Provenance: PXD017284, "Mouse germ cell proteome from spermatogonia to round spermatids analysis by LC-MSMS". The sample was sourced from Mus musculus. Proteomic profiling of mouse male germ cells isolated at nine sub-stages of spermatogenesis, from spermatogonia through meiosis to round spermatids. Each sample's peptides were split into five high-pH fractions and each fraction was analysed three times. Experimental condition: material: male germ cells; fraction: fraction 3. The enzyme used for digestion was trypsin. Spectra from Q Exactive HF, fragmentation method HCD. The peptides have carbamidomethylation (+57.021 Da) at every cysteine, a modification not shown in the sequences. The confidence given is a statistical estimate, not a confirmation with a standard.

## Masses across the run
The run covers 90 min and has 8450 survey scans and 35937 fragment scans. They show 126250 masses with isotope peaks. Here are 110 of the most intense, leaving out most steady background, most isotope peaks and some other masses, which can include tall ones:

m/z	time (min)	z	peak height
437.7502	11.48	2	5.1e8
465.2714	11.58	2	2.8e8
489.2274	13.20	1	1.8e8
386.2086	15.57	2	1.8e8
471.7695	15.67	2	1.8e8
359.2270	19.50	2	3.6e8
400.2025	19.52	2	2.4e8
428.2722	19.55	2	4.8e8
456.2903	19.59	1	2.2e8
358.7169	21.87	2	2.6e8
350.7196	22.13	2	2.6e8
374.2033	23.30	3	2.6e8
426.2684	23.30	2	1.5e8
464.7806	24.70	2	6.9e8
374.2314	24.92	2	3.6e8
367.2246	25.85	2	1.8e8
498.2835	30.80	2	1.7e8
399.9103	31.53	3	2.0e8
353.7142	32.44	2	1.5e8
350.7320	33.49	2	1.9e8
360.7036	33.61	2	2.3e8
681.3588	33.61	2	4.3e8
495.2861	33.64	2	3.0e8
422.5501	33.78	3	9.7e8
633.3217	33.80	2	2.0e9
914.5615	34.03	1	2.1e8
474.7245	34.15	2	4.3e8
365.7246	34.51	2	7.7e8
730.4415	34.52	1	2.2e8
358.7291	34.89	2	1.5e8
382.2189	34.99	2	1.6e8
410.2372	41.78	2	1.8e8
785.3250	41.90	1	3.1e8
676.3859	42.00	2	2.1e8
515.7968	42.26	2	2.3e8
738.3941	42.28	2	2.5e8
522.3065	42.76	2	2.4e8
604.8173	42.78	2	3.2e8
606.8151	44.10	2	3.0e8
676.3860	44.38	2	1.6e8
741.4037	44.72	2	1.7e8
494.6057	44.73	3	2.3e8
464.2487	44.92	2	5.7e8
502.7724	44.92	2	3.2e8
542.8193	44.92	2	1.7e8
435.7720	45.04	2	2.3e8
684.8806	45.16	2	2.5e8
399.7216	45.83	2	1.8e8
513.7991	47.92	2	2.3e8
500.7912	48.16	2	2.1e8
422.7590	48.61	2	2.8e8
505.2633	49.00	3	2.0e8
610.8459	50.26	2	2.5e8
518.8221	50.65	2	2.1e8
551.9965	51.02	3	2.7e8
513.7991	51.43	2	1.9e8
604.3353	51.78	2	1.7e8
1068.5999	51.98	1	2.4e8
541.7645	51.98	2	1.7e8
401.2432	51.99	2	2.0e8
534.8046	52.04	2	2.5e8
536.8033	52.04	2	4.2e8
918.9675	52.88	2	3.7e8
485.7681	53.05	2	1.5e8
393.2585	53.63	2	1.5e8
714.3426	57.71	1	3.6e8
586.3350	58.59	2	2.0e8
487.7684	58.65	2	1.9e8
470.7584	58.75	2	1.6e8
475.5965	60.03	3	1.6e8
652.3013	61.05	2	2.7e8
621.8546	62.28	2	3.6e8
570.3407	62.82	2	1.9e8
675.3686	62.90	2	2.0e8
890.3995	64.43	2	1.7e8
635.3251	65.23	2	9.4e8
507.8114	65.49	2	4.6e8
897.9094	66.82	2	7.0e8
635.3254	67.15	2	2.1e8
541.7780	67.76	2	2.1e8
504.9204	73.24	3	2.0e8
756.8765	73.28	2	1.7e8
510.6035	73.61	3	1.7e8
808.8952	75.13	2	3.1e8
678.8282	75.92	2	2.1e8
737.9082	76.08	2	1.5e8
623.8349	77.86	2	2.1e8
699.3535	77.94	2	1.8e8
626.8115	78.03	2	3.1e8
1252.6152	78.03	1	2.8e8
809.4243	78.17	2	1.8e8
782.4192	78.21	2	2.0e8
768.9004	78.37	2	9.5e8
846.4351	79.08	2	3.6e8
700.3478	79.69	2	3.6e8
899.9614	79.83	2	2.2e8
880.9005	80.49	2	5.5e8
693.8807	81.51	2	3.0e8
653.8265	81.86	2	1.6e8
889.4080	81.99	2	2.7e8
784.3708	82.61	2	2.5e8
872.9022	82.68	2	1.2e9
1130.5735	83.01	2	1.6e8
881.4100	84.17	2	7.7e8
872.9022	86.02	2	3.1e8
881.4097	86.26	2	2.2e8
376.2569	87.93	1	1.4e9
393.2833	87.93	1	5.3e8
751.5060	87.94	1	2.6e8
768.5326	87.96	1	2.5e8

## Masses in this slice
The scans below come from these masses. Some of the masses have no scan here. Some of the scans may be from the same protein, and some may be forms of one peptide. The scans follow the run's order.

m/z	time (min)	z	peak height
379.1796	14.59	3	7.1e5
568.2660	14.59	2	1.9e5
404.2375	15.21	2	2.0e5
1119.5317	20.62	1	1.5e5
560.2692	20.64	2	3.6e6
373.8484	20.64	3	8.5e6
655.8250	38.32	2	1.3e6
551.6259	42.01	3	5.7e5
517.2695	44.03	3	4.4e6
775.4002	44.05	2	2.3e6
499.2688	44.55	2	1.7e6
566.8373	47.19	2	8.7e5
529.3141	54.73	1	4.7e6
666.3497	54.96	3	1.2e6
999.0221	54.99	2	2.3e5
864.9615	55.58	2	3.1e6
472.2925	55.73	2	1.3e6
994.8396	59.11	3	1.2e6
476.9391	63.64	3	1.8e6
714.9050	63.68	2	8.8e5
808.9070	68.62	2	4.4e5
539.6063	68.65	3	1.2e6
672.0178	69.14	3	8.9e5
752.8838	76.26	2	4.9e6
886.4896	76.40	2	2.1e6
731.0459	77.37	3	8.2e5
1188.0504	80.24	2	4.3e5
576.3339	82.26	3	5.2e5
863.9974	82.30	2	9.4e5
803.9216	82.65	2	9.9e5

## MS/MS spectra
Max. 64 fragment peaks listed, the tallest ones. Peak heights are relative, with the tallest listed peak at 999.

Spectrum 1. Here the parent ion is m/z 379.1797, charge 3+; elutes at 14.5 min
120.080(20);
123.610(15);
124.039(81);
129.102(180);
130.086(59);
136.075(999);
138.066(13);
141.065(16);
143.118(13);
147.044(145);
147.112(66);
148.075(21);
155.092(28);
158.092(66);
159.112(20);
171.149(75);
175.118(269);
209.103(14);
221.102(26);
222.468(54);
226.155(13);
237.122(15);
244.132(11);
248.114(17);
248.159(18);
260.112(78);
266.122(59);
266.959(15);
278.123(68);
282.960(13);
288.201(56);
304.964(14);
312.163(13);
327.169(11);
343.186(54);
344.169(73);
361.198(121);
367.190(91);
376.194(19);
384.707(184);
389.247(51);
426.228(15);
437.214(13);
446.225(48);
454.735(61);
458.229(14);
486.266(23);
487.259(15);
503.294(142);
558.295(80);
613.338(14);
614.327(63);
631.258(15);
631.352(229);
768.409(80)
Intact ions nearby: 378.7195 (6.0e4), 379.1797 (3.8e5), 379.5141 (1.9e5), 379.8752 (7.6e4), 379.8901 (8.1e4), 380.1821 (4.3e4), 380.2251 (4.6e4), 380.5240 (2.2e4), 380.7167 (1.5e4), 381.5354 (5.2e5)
Call: YGM[+15.9949]HQNTLR
P(correct): 0.99
From: 60S ribosomal export protein NMD3 (Nmd3, Q99L48)
Matched peaks: 136.08 immonium Y, 175.12 y1, 631.35 y5, 384.71 y6 2+, 503.29 y4, 768.41 y6, 158.09 y1-NH3, 614.33 y5-NH3, 266.12 int(HQ), 288.20 y2, 389.25 y3, 486.27 y4-NH3, 376.19 y6-NH3 2+, 426.23 y7-CH4SO 2+, 458.23 y7 2+, 613.34 y5-H2O

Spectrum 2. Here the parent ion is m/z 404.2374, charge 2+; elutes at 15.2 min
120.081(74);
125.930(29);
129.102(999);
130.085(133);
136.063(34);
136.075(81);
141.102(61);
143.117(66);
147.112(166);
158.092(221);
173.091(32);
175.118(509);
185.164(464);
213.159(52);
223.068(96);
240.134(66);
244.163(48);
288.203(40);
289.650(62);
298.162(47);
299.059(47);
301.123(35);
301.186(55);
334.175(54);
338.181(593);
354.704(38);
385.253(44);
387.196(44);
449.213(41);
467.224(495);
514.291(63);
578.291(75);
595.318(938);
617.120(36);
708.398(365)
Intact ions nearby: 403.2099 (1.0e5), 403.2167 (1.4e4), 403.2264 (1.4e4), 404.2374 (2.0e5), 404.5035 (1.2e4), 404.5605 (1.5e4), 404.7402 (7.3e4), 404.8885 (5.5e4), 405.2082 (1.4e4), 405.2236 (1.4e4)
Call: VLYGTVR
P(correct): 0.40
From: 2-aminoethanethiol dioxygenase (Ado, Q6PDY2), if the peptide is right
Matched peaks: 595.32 y5, 175.12 y1, 185.16 a2, 708.40 y6, 158.09 y1-NH3, 136.08 immonium Y, 578.29 y5-NH3, 289.65 y5-NH3 2+, 334.18 int(LYG), 213.16 b2, 298.16 y5 2+, 354.70 y6 2+

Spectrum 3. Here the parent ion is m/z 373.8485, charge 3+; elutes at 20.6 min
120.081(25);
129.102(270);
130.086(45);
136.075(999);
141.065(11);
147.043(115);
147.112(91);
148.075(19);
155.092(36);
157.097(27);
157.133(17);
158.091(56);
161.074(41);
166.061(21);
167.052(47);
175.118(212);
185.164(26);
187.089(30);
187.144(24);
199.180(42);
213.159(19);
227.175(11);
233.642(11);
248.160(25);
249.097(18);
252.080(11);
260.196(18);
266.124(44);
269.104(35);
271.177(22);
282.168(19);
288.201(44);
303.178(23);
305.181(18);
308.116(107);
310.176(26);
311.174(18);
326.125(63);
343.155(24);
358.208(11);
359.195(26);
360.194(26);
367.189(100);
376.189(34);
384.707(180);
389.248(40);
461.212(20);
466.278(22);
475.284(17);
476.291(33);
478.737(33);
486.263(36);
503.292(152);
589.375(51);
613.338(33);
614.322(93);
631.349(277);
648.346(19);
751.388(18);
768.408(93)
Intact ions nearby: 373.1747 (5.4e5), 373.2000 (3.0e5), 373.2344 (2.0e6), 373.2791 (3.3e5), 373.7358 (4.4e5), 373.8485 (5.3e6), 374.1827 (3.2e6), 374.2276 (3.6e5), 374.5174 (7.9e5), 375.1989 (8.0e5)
Compared with scan 1, this peptide measures about 15.99 Da lighter. Recurring here: scan 1's y1, y2, y3, y4, y5, y6 and y6 2+.
Call: YGMHQNTLR
P(correct): 0.99
From: 60S ribosomal export protein NMD3 (Nmd3, Q99L48)
Matched peaks: 136.08 immonium Y, 631.35 y5, 175.12 y1, 384.71 y6 2+, 503.29 y4, 768.41 y6, 614.32 y5-NH3, 326.13 int(GMH), 158.09 y1-NH3, 266.12 int(HQ), 288.20 y2, 389.25 y3, 486.26 y4-NH3, 269.10 int(MH), 478.74 y8 2+, 613.34 y5-H2O, 271.18 y2-NH3, 751.39 y6-NH3

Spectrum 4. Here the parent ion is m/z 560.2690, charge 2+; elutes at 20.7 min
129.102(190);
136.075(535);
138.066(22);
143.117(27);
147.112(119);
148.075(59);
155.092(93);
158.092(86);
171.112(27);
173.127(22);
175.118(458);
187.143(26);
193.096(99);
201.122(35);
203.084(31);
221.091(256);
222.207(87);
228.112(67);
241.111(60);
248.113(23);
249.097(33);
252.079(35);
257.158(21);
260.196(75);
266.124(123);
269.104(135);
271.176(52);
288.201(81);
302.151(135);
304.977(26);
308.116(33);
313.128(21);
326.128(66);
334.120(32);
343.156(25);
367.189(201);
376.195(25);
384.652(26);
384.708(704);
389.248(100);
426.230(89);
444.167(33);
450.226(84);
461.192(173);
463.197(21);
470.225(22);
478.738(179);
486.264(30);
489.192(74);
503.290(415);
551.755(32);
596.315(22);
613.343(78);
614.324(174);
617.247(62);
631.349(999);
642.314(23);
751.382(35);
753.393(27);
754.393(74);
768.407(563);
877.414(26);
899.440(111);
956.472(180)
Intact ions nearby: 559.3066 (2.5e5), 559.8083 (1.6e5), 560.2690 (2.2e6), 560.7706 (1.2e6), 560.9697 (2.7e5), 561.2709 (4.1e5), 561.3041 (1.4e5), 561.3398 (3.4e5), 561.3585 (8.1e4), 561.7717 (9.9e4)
Same neutral mass as scan 3, in a different charge state and at about the same time. Recurring here: scan 3's y1, y2, y3, y4, y5, y6, y6 2+ and y8 2+.
Call: YGMHQNTLR
P(correct): 0.99
From: 60S ribosomal export protein NMD3 (Nmd3, Q99L48)
Matched peaks: 631.35 y5, 384.71 y6 2+, 768.41 y6, 136.08 immonium Y, 175.12 y1, 503.29 y4, 221.09 b2, 956.47 y8, 478.74 y8 2+, 614.32 y5-NH3, 461.19 a4, 269.10 int(MH), 266.12 int(HQ), 899.44 y7, 389.25 y3, 193.10 a2, 158.09 y1-NH3, 450.23 y7 2+, 288.20 y2, 613.34 y5-H2O, 489.19 b4, 326.13 int(GMH), 617.25 b5, 241.11 int(MH-CO), 271.18 y2-NH3, 751.38 y6-NH3, 551.76 p-NH3 2+, 334.12 b3-H2O, 203.08 b2-H2O, 486.26 y4-NH3, 376.20 y6-NH3 2+, 470.23 y8-NH3 2+

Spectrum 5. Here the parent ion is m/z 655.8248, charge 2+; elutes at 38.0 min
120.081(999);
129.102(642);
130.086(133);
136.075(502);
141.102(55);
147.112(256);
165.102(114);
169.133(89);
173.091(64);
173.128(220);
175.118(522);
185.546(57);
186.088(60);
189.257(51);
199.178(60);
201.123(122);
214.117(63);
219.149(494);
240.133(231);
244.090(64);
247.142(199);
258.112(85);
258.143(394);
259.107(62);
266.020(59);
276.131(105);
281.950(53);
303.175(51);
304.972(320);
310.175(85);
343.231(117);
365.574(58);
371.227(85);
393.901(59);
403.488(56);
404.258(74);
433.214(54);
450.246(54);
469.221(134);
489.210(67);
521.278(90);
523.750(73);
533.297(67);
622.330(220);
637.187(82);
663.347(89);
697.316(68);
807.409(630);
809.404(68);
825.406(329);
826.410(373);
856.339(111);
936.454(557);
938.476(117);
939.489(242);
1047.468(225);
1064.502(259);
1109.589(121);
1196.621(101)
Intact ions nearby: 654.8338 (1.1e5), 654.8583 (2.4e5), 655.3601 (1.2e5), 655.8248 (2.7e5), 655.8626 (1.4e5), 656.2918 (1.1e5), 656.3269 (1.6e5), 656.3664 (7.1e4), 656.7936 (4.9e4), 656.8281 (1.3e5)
Call: VFQEGQTAFQR
P(correct): 0.99
From: Zinc finger, MYM domain containing 1 (Zmym1, Q3TJB1)
Matched peaks: 120.08 immonium F, 807.41 y7, 936.45 y8, 175.12 y1, 219.15 a2, 1064.50 y9, 1047.47 y9-NH3, 622.33 y5, 247.14 b2, 276.13 int(FQ), 521.28 y4, 523.75 y9-H2O 2+, 173.09 int(TA), 186.09 int(GQ), 450.25 y3, 433.21 y3-NH3, 303.18 y2

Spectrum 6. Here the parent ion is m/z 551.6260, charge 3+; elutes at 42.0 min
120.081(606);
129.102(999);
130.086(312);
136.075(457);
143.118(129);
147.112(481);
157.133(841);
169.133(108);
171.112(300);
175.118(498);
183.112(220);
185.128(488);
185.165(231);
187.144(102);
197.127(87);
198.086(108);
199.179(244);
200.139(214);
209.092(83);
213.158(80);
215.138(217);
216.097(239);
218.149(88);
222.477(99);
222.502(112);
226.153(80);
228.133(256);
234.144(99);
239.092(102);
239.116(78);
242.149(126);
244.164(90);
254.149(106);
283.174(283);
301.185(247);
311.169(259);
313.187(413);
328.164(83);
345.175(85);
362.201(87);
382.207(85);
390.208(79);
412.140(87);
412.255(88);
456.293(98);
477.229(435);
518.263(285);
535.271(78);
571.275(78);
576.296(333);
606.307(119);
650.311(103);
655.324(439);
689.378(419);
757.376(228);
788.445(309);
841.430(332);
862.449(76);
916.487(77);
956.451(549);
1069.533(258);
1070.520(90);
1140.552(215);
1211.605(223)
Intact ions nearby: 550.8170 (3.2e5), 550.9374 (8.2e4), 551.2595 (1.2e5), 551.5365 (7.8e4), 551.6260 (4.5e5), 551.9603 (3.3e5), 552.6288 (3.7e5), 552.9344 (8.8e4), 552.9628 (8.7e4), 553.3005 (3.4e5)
Call: LGGTIAAIN[+0.9840]SVHQNTR
P(correct): 0.99
From: Glycosyltransferase 8 domain-containing protein 1 (Glt8d1, Q6NSU3)
Matched peaks: 956.45 y8, 175.12 y1, 655.32 y5, 841.43 y7, 171.11 b2, 518.26 y4, 311.17 b4-H2O, 1069.53 y9, 228.13 b3, 216.10 int(GGT), 1211.61 y11, 200.14 a3, 143.12 a2, 606.31 y11 2+, 198.09 int(GGT-H2O), 328.16 y5 2+, 390.21 y3, 535.27 y9 2+

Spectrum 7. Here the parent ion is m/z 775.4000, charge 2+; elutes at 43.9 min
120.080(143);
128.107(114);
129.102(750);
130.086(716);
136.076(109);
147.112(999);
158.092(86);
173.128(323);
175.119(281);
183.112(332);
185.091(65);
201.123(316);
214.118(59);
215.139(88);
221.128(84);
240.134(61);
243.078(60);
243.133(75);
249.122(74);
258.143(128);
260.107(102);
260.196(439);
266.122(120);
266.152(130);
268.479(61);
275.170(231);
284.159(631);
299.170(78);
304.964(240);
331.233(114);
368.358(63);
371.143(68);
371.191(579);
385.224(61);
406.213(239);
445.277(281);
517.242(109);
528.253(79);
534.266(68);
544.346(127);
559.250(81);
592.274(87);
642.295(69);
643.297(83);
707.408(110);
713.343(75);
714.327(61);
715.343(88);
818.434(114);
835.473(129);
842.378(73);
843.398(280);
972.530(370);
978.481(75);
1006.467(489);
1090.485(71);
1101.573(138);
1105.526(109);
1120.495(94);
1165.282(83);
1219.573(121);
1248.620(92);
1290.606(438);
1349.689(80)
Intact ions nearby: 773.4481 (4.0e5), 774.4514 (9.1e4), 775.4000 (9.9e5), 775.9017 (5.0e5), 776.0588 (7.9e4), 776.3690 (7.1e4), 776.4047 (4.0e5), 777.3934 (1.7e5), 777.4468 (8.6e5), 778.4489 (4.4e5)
Call: VTTFEHQYVNAIK
P(correct): 0.99
From: Guanine nucleotide-binding protein subunit alpha-11 (Gna11, P21278)
Matched peaks: 147.11 y1, 129.10 y1-H2O, 130.09 y1-NH3, 284.16 b3-H2O, 1006.47 b8, 260.20 y2, 1290.61 b11, 972.53 y8, 183.11 b2-H2O, 173.13 a2, 201.12 b2, 445.28 y4, 843.40 b7, 120.08 immonium F, 1101.57 y9, 835.47 y7, 544.35 y5, 1219.57 b10, 266.12 int(HQ), 818.43 y7-NH3, 331.23 y3, 707.41 y6, 136.08 immonium Y, 1105.53 b9, 1248.62 y10, 715.34 b6, 221.13 int(TF-CO), 1349.69 y11, 528.25 int(HQYV), 299.17 int(NAI), 249.12 int(TF), 214.12 int(VN)

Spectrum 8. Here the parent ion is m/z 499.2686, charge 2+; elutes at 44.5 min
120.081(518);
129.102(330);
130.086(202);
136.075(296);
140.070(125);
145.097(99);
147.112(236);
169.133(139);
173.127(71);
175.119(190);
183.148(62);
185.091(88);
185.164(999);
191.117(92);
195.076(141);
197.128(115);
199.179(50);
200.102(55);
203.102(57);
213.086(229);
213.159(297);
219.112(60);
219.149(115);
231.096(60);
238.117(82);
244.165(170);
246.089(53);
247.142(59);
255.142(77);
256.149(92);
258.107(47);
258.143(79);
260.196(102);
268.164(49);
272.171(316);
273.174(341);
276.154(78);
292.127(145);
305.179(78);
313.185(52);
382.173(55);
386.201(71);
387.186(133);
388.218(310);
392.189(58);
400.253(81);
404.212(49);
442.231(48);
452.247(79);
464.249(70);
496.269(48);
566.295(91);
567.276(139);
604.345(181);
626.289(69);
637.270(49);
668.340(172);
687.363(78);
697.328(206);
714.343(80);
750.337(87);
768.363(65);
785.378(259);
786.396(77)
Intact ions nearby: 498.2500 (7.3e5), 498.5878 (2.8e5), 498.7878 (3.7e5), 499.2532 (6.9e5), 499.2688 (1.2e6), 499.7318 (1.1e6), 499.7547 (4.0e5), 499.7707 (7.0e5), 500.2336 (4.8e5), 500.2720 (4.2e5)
Call: LVAFYQEK
P(correct): 0.99
From: Probable E3 SUMO-protein ligase RNF212 (Rnf212, F6TQD1)
Matched peaks: 185.16 a2, 120.08 immonium F, 129.10 y1-H2O, 213.16 b2, 136.08 immonium Y, 785.38 y6, 147.11 y1, 130.09 y1-NH3, 292.13 int(YQ), 567.28 y4, 387.19 y3-NH3, 191.12 int(AF-CO), 714.34 y5, 258.14 y2-H2O, 276.15 y2, 386.20 y3-H2O, 219.11 int(AF), 382.17 int(AFY), 404.21 y3, 258.11 int(QE)

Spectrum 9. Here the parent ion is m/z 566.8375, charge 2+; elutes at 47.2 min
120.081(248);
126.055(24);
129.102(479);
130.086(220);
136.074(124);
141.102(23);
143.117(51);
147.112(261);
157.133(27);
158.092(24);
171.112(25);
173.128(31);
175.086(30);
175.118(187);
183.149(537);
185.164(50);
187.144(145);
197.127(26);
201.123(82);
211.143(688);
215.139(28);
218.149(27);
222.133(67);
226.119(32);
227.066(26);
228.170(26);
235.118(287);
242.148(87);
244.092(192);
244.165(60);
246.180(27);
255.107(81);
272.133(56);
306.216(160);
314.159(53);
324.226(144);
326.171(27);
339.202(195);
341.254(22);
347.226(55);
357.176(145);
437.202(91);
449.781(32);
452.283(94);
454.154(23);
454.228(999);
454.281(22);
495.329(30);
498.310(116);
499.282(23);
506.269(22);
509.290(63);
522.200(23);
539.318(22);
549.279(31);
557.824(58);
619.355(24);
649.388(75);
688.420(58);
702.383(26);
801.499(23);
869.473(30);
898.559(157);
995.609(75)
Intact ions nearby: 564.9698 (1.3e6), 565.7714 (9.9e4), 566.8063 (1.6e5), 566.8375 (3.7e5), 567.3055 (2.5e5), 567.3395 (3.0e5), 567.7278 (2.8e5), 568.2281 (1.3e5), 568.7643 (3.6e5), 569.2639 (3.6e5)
Call: HPPLLLDTVK
P(correct): 0.99
From: Peroxisomal membrane protein 11A (Pex11a, Q9Z211)
Matched peaks: 129.10 y1-H2O, 235.12 b2, 147.11 y1, 130.09 y1-NH3, 898.56 y8, 324.23 int(PLL), 498.31 y9 2+, 649.39 int(PPLLLD), 995.61 y9, 688.42 y6, 557.82 p-H2O 2+, 347.23 y3, 314.16 b3-H2O, 449.78 y8 2+, 869.47 b8-H2O, 246.18 y2, 228.17 y2-H2O, 801.50 y7

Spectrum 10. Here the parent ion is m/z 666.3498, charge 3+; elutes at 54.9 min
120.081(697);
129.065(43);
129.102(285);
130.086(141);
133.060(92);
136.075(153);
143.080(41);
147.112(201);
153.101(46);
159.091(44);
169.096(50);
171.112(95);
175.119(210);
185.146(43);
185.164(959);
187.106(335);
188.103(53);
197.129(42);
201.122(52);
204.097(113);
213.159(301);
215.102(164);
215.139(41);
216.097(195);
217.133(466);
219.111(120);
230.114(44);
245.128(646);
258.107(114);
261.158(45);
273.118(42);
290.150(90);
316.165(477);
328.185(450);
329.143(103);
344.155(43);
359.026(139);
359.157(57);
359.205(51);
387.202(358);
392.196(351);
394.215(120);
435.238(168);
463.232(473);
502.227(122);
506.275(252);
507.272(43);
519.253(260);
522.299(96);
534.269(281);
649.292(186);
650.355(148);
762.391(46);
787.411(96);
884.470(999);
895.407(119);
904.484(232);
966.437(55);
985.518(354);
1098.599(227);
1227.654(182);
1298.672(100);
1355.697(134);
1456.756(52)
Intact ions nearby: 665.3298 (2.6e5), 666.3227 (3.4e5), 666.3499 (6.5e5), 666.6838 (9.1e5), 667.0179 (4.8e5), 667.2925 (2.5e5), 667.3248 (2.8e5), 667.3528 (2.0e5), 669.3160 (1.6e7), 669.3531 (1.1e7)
Call: LVDVNTGAELTPHQTFVR
P(correct): 0.99
From: Dolichyl-diphosphooligosaccharide--protein glycosyltransferase subunit 2 (Rpn2, Q9DBG6)
Matched peaks: 884.47 y7, 185.16 a2, 120.08 immonium F, 328.19 b3, 985.52 y8, 187.11 int(VD-CO), 213.16 b2, 1098.60 y9, 175.12 y1, 216.10 int(NT), 1227.65 y10, 215.10 int(VD), 650.36 y5, 1355.70 y12, 394.22 y6 2+, 258.11 int(GAE), 329.14 int(DVN), 1298.67 y11, 522.30 y4, 787.41 y6, 359.16 int(TGAE), 188.10 int(NT-CO), 1456.76 y13, 230.11 int(QT), 129.07 int(GA), 344.16 int(NTGA), 197.13 int(LT-H2O), 273.12 int(NTG), 215.14 int(LT)

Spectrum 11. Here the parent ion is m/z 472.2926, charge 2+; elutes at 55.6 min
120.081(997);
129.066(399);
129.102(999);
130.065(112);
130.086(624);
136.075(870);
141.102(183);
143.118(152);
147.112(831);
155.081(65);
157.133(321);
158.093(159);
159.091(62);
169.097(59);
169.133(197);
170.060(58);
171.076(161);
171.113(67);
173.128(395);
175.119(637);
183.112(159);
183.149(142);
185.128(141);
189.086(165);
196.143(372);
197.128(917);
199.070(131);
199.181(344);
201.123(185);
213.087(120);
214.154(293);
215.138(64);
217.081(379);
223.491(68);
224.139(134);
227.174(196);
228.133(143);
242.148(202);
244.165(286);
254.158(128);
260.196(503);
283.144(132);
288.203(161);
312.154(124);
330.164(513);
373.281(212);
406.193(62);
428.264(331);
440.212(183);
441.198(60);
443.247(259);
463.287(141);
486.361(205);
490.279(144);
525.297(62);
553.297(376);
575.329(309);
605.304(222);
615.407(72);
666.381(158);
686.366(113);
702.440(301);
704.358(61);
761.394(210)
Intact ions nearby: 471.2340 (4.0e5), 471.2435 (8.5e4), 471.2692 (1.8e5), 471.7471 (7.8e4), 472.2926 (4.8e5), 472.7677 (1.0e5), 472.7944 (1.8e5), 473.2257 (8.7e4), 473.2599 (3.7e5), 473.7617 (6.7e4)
Call: QISELLLK
P(correct): 0.99
From: Zinc finger, MYM domain containing 1 (Zmym1, Q3TJB1)
Matched peaks: 129.10 y1-H2O, 147.11 y1, 130.09 y1-NH3, 330.16 int(ISE), 260.20 y2, 553.30 b5-H2O, 702.44 y6, 214.15 a2, 443.25 int(ISEL), 373.28 y3, 486.36 y4, 242.15 b2, 440.21 b4-H2O, 666.38 b6-H2O, 463.29 p-H2O 2+, 224.14 b2-H2O, 312.15 b3-NH3, 615.41 y5, 441.20 b4-NH3

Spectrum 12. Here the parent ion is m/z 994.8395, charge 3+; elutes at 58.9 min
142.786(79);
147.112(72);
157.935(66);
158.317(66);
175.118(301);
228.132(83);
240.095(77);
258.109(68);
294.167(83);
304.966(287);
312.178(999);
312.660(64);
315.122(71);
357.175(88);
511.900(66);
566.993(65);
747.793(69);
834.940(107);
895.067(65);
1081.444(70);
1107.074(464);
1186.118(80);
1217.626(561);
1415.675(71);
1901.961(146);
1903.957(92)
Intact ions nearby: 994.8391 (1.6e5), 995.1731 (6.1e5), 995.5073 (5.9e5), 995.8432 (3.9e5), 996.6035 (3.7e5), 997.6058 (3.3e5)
Call: LNEQEGVPSVFNPPPARPLQVNTADHR
P(correct): 0.60
From: FAS-associated factor 2 (Faf2, Q3TDN2), if the peptide is right
Matched peaks: 312.18 y2, 1107.07 y20 2+, 175.12 y1, 834.94 y15 2+, 357.18 b3, 228.13 b2, 294.17 y2-H2O, 240.10 int(EQ-H2O), 258.11 int(EQ)

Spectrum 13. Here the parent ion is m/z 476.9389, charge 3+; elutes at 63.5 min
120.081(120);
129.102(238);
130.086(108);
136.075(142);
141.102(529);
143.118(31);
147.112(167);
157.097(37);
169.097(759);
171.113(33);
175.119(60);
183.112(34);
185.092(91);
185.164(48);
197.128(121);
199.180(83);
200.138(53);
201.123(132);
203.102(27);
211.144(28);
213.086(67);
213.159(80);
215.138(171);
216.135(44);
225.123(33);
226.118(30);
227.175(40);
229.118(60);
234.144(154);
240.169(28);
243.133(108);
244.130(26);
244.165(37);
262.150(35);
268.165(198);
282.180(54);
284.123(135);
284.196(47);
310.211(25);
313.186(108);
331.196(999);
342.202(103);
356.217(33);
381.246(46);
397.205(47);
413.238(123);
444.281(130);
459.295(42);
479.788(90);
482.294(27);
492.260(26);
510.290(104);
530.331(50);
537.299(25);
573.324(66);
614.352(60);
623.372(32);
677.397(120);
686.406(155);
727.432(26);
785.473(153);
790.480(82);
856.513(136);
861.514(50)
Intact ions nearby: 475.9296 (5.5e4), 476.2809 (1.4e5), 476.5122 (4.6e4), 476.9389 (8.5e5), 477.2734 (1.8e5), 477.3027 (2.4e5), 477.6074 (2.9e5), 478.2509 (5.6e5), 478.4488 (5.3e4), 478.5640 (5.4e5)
Call: ELIDPALFAKPSK
P(correct): 0.99
From: Splicing regulator SDE2 (Sde2, Q8K1J5)
Matched peaks: 331.20 y3, 129.10 y1-H2O, 215.14 a2, 147.11 y1, 234.14 y2, 284.12 int(DPA), 677.40 y6, 120.08 immonium F, 243.13 b2, 130.09 y1-NH3, 313.19 y3-H2O, 342.20 int(LID), 479.79 y9 2+, 790.48 y7, 282.18 int(PAL), 861.51 y8, 530.33 y5, 397.21 int(IDPA), 216.14 y2-H2O, 459.30 y4, 157.10 y3-H2O 2+, 356.22 b3, 225.12 b2-H2O, 537.30 y10 2+

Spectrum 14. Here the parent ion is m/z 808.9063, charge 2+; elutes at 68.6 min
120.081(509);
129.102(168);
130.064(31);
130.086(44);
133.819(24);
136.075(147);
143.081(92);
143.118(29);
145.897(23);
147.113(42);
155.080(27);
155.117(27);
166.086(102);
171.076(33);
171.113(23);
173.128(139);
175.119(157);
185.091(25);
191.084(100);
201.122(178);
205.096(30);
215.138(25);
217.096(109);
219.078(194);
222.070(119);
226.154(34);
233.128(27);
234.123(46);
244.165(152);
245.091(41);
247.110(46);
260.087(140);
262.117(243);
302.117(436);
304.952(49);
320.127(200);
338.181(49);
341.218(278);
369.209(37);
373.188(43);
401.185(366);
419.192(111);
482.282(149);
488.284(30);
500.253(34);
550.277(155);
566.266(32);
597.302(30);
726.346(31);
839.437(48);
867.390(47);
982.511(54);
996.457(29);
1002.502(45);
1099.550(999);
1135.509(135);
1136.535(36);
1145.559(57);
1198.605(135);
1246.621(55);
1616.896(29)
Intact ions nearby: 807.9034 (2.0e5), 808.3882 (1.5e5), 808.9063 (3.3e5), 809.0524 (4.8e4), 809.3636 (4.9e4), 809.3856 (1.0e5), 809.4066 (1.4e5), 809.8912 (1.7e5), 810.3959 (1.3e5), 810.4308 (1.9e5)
Call: SMTVVPYLEDLHGR
P(correct): 0.99
From: Serine/threonine-protein kinase STK11 (Stk11, Q9WTK7)
Matched peaks: 1099.55 y9, 302.12 b3-H2O, 401.19 b4-H2O, 320.13 b3, 219.08 b2, 201.12 int(TV), 175.12 y1, 550.28 y9 2+, 482.28 y4, 136.08 immonium Y, 173.13 int(TV-CO), 1198.61 y10, 419.19 b4, 191.08 a2, 839.44 y7, 1002.50 y8, 500.25 b5-H2O, 726.35 y6, 597.30 y5

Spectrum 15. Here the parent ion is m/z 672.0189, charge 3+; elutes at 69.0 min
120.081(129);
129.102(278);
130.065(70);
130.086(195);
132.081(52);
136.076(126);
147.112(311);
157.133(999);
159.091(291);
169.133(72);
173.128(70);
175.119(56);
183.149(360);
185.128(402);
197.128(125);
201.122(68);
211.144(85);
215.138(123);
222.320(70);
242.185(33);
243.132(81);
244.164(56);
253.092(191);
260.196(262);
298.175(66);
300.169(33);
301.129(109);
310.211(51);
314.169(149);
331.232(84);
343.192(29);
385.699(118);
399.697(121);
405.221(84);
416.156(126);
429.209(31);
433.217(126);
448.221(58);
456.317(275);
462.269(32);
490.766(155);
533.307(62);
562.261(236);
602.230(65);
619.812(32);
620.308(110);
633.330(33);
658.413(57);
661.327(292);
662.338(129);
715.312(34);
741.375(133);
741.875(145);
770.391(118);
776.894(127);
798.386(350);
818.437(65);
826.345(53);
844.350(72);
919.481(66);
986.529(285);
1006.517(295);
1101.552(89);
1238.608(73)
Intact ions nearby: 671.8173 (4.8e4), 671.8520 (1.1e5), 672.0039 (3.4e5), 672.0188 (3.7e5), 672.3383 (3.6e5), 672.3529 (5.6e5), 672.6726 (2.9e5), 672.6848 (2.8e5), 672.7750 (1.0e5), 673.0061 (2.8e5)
Call: [-17.0265]-QALHEVHPISSGLEAMALK
P(correct): 0.99
From: E3 ubiquitin-protein ligase CBL (Cbl, P22682)
Matched peaks: 798.39 b7, 147.11 y1, 1006.52 y10, 661.33 b6, 129.10 y1-H2O, 260.20 y2, 562.26 b5, 130.09 y1-NH3, 314.17 int(LEA), 741.88 b14 2+ isotope, 741.38 b14 2+, 776.89 b15 2+, 433.22 b4, 399.70 b7 2+, 770.39 a7, 620.31 b12 2+, 405.22 a4, 331.23 y3, 298.18 int(PIS), 919.48 y9, 533.31 y5, 448.22 b8 2+, 242.19 y2-H2O, 633.33 a6, 462.27 y4

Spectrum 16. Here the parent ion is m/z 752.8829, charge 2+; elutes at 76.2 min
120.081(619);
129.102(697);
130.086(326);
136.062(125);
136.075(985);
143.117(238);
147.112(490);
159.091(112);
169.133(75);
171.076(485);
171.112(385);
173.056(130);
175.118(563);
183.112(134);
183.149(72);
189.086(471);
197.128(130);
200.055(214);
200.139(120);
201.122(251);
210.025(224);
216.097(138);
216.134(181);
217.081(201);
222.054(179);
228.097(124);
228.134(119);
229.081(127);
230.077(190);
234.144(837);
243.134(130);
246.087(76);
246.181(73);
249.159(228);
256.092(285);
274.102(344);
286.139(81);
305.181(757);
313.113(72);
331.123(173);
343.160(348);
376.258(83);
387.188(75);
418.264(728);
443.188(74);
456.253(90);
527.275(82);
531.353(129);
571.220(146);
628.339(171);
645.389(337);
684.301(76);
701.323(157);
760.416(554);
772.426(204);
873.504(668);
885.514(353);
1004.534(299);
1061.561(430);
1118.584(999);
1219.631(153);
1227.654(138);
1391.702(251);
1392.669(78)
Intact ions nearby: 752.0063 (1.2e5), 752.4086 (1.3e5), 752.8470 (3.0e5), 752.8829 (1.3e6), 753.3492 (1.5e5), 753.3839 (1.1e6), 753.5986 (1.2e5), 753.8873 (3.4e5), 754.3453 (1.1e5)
Call: IGN[+0.9840]TGGMLDNILASK
P(correct): 0.99
From: ATP-citrate synthase (Acly, Q91V92)
Matched peaks: 1118.58 y11, 234.14 y2, 305.18 y3, 418.26 y4, 129.10 y1-H2O, 873.50 y8, 760.42 y7, 147.11 y1, 189.09 int(N[+0.9840]T-CO), 1061.56 y10, 171.11 b2, 343.16 int(LDN), 274.10 int(GN[+0.9840]T), 645.39 y6, 130.09 y1-NH3, 1004.53 y9, 256.09 int(GN[+0.9840]T-H2O), 143.12 a2, 217.08 int(N[+0.9840]T), 230.08 int(DN), 216.13 y2-H2O, 331.12 int(GN[+0.9840]TG), 1219.63 y12, 216.10 int(TGG), 173.06 int(GN[+0.9840]), 531.35 y5, 200.14 int(NI-CO), 228.13 int(NI), 286.14 b3, 387.19 b4

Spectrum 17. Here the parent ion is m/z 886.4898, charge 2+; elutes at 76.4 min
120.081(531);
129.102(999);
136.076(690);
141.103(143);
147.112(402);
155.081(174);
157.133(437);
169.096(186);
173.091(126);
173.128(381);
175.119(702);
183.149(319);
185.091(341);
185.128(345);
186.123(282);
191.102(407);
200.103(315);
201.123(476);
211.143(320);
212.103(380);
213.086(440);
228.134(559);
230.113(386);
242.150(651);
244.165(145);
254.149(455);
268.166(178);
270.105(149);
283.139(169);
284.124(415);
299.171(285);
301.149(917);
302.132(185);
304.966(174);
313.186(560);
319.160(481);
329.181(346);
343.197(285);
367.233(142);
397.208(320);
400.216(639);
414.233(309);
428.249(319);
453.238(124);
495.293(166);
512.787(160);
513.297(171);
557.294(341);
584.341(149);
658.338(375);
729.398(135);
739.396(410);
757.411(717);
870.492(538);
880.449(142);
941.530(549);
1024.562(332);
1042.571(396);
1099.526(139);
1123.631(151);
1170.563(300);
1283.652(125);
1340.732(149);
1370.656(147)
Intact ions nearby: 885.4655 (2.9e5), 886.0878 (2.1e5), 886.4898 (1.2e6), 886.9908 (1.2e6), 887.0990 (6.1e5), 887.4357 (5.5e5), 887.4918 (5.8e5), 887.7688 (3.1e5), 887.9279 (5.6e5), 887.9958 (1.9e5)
Call: LGKEETVLATVQALQTA
P(correct): 0.99
From: Dolichyl-diphosphooligosaccharide--protein glycosyltransferase subunit 2 (Rpn2, Q9DBG6)
Matched peaks: 301.15 y3-H2O, 757.41 b7, 400.22 int(ATVQ), 313.19 int(QAL), 941.53 b9, 870.49 b8, 319.16 y3, 739.40 b7-H2O, 191.10 y2, 1042.57 b10, 658.34 b6, 329.18 int(TVQ), 557.29 b5, 1024.56 b10-H2O, 428.25 b4, 414.23 y4-H2O, 299.17 int(VQA), 343.20 int(LQT), 302.13 y3-NH3, 512.79 b10-H2O 2+, 1123.63 b11-H2O, 1340.73 b13, 173.09 y2-H2O

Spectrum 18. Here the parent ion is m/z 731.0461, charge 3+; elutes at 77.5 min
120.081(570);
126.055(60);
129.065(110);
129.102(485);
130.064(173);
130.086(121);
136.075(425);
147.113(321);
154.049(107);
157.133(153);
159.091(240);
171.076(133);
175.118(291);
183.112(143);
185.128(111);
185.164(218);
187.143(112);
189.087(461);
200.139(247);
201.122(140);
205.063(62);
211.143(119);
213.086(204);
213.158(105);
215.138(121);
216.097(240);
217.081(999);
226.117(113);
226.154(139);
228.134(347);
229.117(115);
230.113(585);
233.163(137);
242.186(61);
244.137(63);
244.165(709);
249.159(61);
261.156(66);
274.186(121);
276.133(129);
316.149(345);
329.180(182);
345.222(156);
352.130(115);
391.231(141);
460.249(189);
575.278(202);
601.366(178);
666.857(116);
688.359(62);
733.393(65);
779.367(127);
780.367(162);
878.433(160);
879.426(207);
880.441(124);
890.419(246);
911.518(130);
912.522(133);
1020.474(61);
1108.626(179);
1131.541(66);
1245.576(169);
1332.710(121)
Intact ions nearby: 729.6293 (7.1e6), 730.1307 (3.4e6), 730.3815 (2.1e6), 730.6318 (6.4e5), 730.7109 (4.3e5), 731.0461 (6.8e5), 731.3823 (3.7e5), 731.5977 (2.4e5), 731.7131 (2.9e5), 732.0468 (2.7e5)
Call: SEVLNIDSPDLDKYPLFPK via the M+1 peak
P(correct): 0.90
From: tRNA wybutosine-synthesizing protein 5 (Tyw5, A2RSX7)
Matched peaks: 217.08 b2, 244.17 y2, 120.08 immonium F, 129.10 y1-H2O, 189.09 a2, 136.08 immonium Y, 316.15 b3, 147.11 y1, 601.37 y5, 391.23 y3, 226.15 y2-H2O, 1332.71 y11, 130.09 y1-NH3, 666.86 y11 2+

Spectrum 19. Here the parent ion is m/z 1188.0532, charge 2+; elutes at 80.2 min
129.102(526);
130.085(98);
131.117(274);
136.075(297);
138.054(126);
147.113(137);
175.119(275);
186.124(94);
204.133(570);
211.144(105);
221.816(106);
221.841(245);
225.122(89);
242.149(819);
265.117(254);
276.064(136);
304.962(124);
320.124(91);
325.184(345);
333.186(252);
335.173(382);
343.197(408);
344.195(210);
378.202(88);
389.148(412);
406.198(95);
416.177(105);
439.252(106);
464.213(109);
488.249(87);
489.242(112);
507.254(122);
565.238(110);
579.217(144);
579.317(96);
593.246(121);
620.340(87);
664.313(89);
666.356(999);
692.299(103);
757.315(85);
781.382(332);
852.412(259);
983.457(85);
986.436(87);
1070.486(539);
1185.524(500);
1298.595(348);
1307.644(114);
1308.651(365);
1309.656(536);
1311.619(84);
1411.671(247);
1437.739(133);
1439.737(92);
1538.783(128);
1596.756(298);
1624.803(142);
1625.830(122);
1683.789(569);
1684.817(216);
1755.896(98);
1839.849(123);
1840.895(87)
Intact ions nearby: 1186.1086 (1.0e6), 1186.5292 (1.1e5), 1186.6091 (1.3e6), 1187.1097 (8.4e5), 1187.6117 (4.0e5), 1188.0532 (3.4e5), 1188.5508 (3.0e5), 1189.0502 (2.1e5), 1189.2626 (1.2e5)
Call: LCDFGVSGQLIDSMAN[+0.9840]SFVGTR
P(correct): 0.99
From: Dual specificity mitogen-activated protein kinase kinase 2 (Map2k2, Q63932) (or a close relative)
Matched peaks: 666.36 y6, 1683.79 y16, 1070.49 y10, 1185.52 y11, 389.15 b3, 1298.60 y12, 781.38 y7, 1596.76 y15, 175.12 y1, 852.41 y8, 333.19 y3, 1411.67 y13, 1839.85 y18, 593.25 b5, 565.24 a5, 692.30 b6, 579.32 y5, 320.12 int(DFG), 664.31 a6, 983.46 y9

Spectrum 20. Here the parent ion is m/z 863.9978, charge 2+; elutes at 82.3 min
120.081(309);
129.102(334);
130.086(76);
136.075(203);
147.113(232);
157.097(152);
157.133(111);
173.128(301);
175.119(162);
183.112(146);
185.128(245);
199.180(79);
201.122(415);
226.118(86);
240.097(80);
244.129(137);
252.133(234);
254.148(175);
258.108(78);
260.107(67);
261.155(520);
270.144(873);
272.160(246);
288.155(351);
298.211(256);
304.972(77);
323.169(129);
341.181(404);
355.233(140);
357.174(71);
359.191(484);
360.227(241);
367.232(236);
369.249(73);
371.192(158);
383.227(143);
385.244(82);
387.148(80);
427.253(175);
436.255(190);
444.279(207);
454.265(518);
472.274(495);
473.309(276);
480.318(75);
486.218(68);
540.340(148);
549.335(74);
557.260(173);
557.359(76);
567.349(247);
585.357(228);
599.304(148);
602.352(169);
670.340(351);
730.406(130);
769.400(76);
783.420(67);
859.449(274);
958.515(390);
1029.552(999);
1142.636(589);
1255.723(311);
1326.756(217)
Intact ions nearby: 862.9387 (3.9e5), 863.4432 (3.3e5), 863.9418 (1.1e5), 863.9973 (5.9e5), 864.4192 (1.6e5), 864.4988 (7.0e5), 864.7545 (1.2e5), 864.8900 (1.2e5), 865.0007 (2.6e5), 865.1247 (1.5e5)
Call: LSSLALIAVEQELVNK
P(correct): 0.99
From: Zinc finger, MYM domain containing 1 (Zmym1, Q3TJB1)
Matched peaks: 1029.55 y9, 270.14 b3-H2O, 1142.64 y10, 261.16 y2, 454.27 b5-H2O, 472.27 b5, 359.19 int(SSLA), 201.12 b2, 958.52 y8, 288.16 b3, 129.10 y1-H2O, 1255.72 y11, 173.13 a2, 473.31 y4, 859.45 y7, 298.21 int(LAL), 567.35 b6-H2O, 272.16 int(SLA), 185.13 int(LA), 360.23 y3, 147.11 y1, 585.36 b6, 1326.76 y12, 444.28 a5, 254.15 int(SLA-H2O), 602.35 y5, 371.19 int(QEL), 183.11 b2-H2O, 383.23 b4-H2O, 244.13 y2-NH3, 730.41 y6, 157.13 int(LA-CO), 385.24 int(SLAL), 240.10 int(EQ-H2O), 387.15 int(EQE), 258.11 int(EQ), 130.09 y1-NH3, 369.25 int(ALIA), 357.17 int(VEQ), 486.22 int(VEQE)

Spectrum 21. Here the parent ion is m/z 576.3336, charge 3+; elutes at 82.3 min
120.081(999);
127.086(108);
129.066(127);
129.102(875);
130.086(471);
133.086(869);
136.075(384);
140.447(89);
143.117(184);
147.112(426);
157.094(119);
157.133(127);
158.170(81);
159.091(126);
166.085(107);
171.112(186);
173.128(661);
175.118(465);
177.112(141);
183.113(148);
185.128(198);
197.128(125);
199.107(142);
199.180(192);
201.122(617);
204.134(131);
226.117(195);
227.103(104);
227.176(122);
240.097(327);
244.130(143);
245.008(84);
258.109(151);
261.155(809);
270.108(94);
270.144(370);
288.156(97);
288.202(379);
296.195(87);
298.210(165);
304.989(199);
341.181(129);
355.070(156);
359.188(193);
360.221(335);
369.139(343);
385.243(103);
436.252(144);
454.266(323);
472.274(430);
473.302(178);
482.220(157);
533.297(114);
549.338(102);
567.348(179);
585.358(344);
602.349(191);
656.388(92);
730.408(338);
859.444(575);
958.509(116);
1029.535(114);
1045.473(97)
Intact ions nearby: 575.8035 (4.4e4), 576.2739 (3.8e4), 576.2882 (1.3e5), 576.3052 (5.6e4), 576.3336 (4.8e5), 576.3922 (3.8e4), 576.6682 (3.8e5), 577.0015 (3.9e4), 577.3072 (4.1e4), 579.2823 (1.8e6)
Same neutral mass as scan 20, in a different charge state and at about the same time. Recurring here: that scan's y1, y2, y3, y4, y5, y6, y7 and y8.
Call: LSSLALIAVEQELVNK
P(correct): 0.98
From: Zinc finger, MYM domain containing 1 (Zmym1, Q3TJB1)
Matched peaks: 129.10 y1-H2O, 261.16 y2, 173.13 a2, 201.12 b2, 859.44 y7, 130.09 y1-NH3, 472.27 b5, 147.11 y1, 270.14 b3-H2O, 585.36 b6, 730.41 y6, 360.22 y3, 240.10 int(EQ-H2O), 454.27 b5-H2O, 185.13 int(LA), 359.19 int(SSLA), 199.18 int(LI-CO), 602.35 y5, 171.11 int(AV), 143.12 int(AV-CO), 567.35 b6-H2O, 473.30 y4, 298.21 int(LAL), 258.11 int(EQ), 183.11 b2-H2O, 244.13 y2-NH3, 157.13 int(LA-CO), 227.18 int(LI), 958.51 y8, 385.24 int(SLAL), 288.16 b3

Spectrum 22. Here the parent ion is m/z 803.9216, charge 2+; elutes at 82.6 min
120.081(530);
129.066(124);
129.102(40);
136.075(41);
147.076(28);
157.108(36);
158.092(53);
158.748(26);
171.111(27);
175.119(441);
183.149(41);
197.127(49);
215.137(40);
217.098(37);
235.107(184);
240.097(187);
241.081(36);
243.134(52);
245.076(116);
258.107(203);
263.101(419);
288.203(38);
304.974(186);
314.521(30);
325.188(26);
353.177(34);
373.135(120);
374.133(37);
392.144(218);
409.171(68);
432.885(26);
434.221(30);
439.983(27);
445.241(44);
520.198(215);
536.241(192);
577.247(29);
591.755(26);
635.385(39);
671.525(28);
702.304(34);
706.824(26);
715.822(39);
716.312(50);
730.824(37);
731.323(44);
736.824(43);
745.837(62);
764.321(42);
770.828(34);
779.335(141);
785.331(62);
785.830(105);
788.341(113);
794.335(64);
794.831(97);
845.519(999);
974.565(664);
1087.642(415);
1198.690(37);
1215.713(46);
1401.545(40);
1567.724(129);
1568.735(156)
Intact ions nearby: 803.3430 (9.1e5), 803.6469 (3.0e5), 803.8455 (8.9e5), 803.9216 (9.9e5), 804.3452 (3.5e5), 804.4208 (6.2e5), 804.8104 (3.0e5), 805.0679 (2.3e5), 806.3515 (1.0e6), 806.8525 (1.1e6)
Call: FN[+0.9840]EQIEPIYALLR
P(correct): 0.99
From: General transcription factor IIE subunit 1 (Gtf2e1, Q9D0D5)
Matched peaks: 845.52 y7, 974.57 y8, 120.08 immonium F, 175.12 y1, 263.10 b2, 1087.64 y9, 392.14 b3, 520.20 b4, 258.11 int(EQ), 240.10 int(EQ-H2O), 235.11 a2, 373.14 int(N[+0.9840]EQ), 245.08 int(N[+0.9840]E), 158.09 y1-NH3, 243.13 int(IE), 1215.71 y10, 445.24 int(PIYA), 136.08 immonium Y, 215.14 int(IE-CO), 635.39 y5, 288.20 y2, 1198.69 y10-NH3, 374.13 b3-H2O, 157.11 y1-H2O

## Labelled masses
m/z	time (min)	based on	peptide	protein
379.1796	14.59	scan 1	YGM[+15.9949]HQNTLR	Nmd3
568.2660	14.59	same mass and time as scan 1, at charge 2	YGM[+15.9949]HQNTLR	Nmd3
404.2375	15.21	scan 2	VLYGTVR (only a guess)	Ado, if the peptide is right
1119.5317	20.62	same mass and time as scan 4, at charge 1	YGMHQNTLR	Nmd3
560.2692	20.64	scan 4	YGMHQNTLR	Nmd3
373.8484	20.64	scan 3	YGMHQNTLR	Nmd3
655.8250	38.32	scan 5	VFQEGQTAFQR	Zmym1
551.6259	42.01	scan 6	LGGTIAAIN[+0.9840]SVHQNTR	Glt8d1
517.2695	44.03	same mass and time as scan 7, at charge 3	VTTFEHQYVNAIK	Gna11
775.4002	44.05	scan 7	VTTFEHQYVNAIK	Gna11
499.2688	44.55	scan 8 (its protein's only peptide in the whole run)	LVAFYQEK	Rnf212 (rests on one peptide)
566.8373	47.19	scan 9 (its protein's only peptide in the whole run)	HPPLLLDTVK	Pex11a (rests on one peptide)
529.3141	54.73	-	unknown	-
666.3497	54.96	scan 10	LVDVNTGAELTPHQTFVR	Rpn2
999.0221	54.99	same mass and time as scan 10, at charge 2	LVDVNTGAELTPHQTFVR	Rpn2
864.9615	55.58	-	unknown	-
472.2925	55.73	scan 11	QISELLLK	Zmym1
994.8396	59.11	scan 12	LNEQEGVPSVFNPPPARPLQVNTADHR (uncertain)	Faf2, if the peptide is right
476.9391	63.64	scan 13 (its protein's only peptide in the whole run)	ELIDPALFAKPSK	Sde2 (rests on one peptide)
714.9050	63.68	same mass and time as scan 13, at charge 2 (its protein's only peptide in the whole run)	ELIDPALFAKPSK	Sde2 (rests on one peptide)
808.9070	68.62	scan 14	SMTVVPYLEDLHGR	Stk11
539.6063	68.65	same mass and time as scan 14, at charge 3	SMTVVPYLEDLHGR	Stk11
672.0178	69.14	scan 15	[-17.0265]-QALHEVHPISSGLEAMALK	Cbl
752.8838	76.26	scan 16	IGN[+0.9840]TGGMLDNILASK	Acly
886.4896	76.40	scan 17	LGKEETVLATVQALQTA	Rpn2
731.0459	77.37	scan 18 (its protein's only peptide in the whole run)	SEVLNIDSPDLDKYPLFPK via the M+1 peak	Tyw5 (rests on one peptide)
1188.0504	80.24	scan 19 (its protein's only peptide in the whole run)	LCDFGVSGQLIDSMAN[+0.9840]SFVGTR	Map2k2 (or a close relative) (rests on one peptide)
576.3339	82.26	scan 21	LSSLALIAVEQELVNK	Zmym1
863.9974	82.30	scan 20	LSSLALIAVEQELVNK	Zmym1
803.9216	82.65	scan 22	FN[+0.9840]EQIEPIYALLR	Gtf2e1

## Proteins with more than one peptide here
- Scans 5, 11, 20 and 21: 3 peptides of Zinc finger, MYM domain containing 1 (Zmym1, Q3TJB1). These scans cover residues 20-30, 834-841 and 947-962 of its 983 residues.
- Scans 10 and 17: 2 peptides of Dolichyl-diphosphooligosaccharide--protein glycosyltransferase subunit 2 (Rpn2, Q9DBG6). These scans cover residues 152-168 and 420-437 of its 631 residues.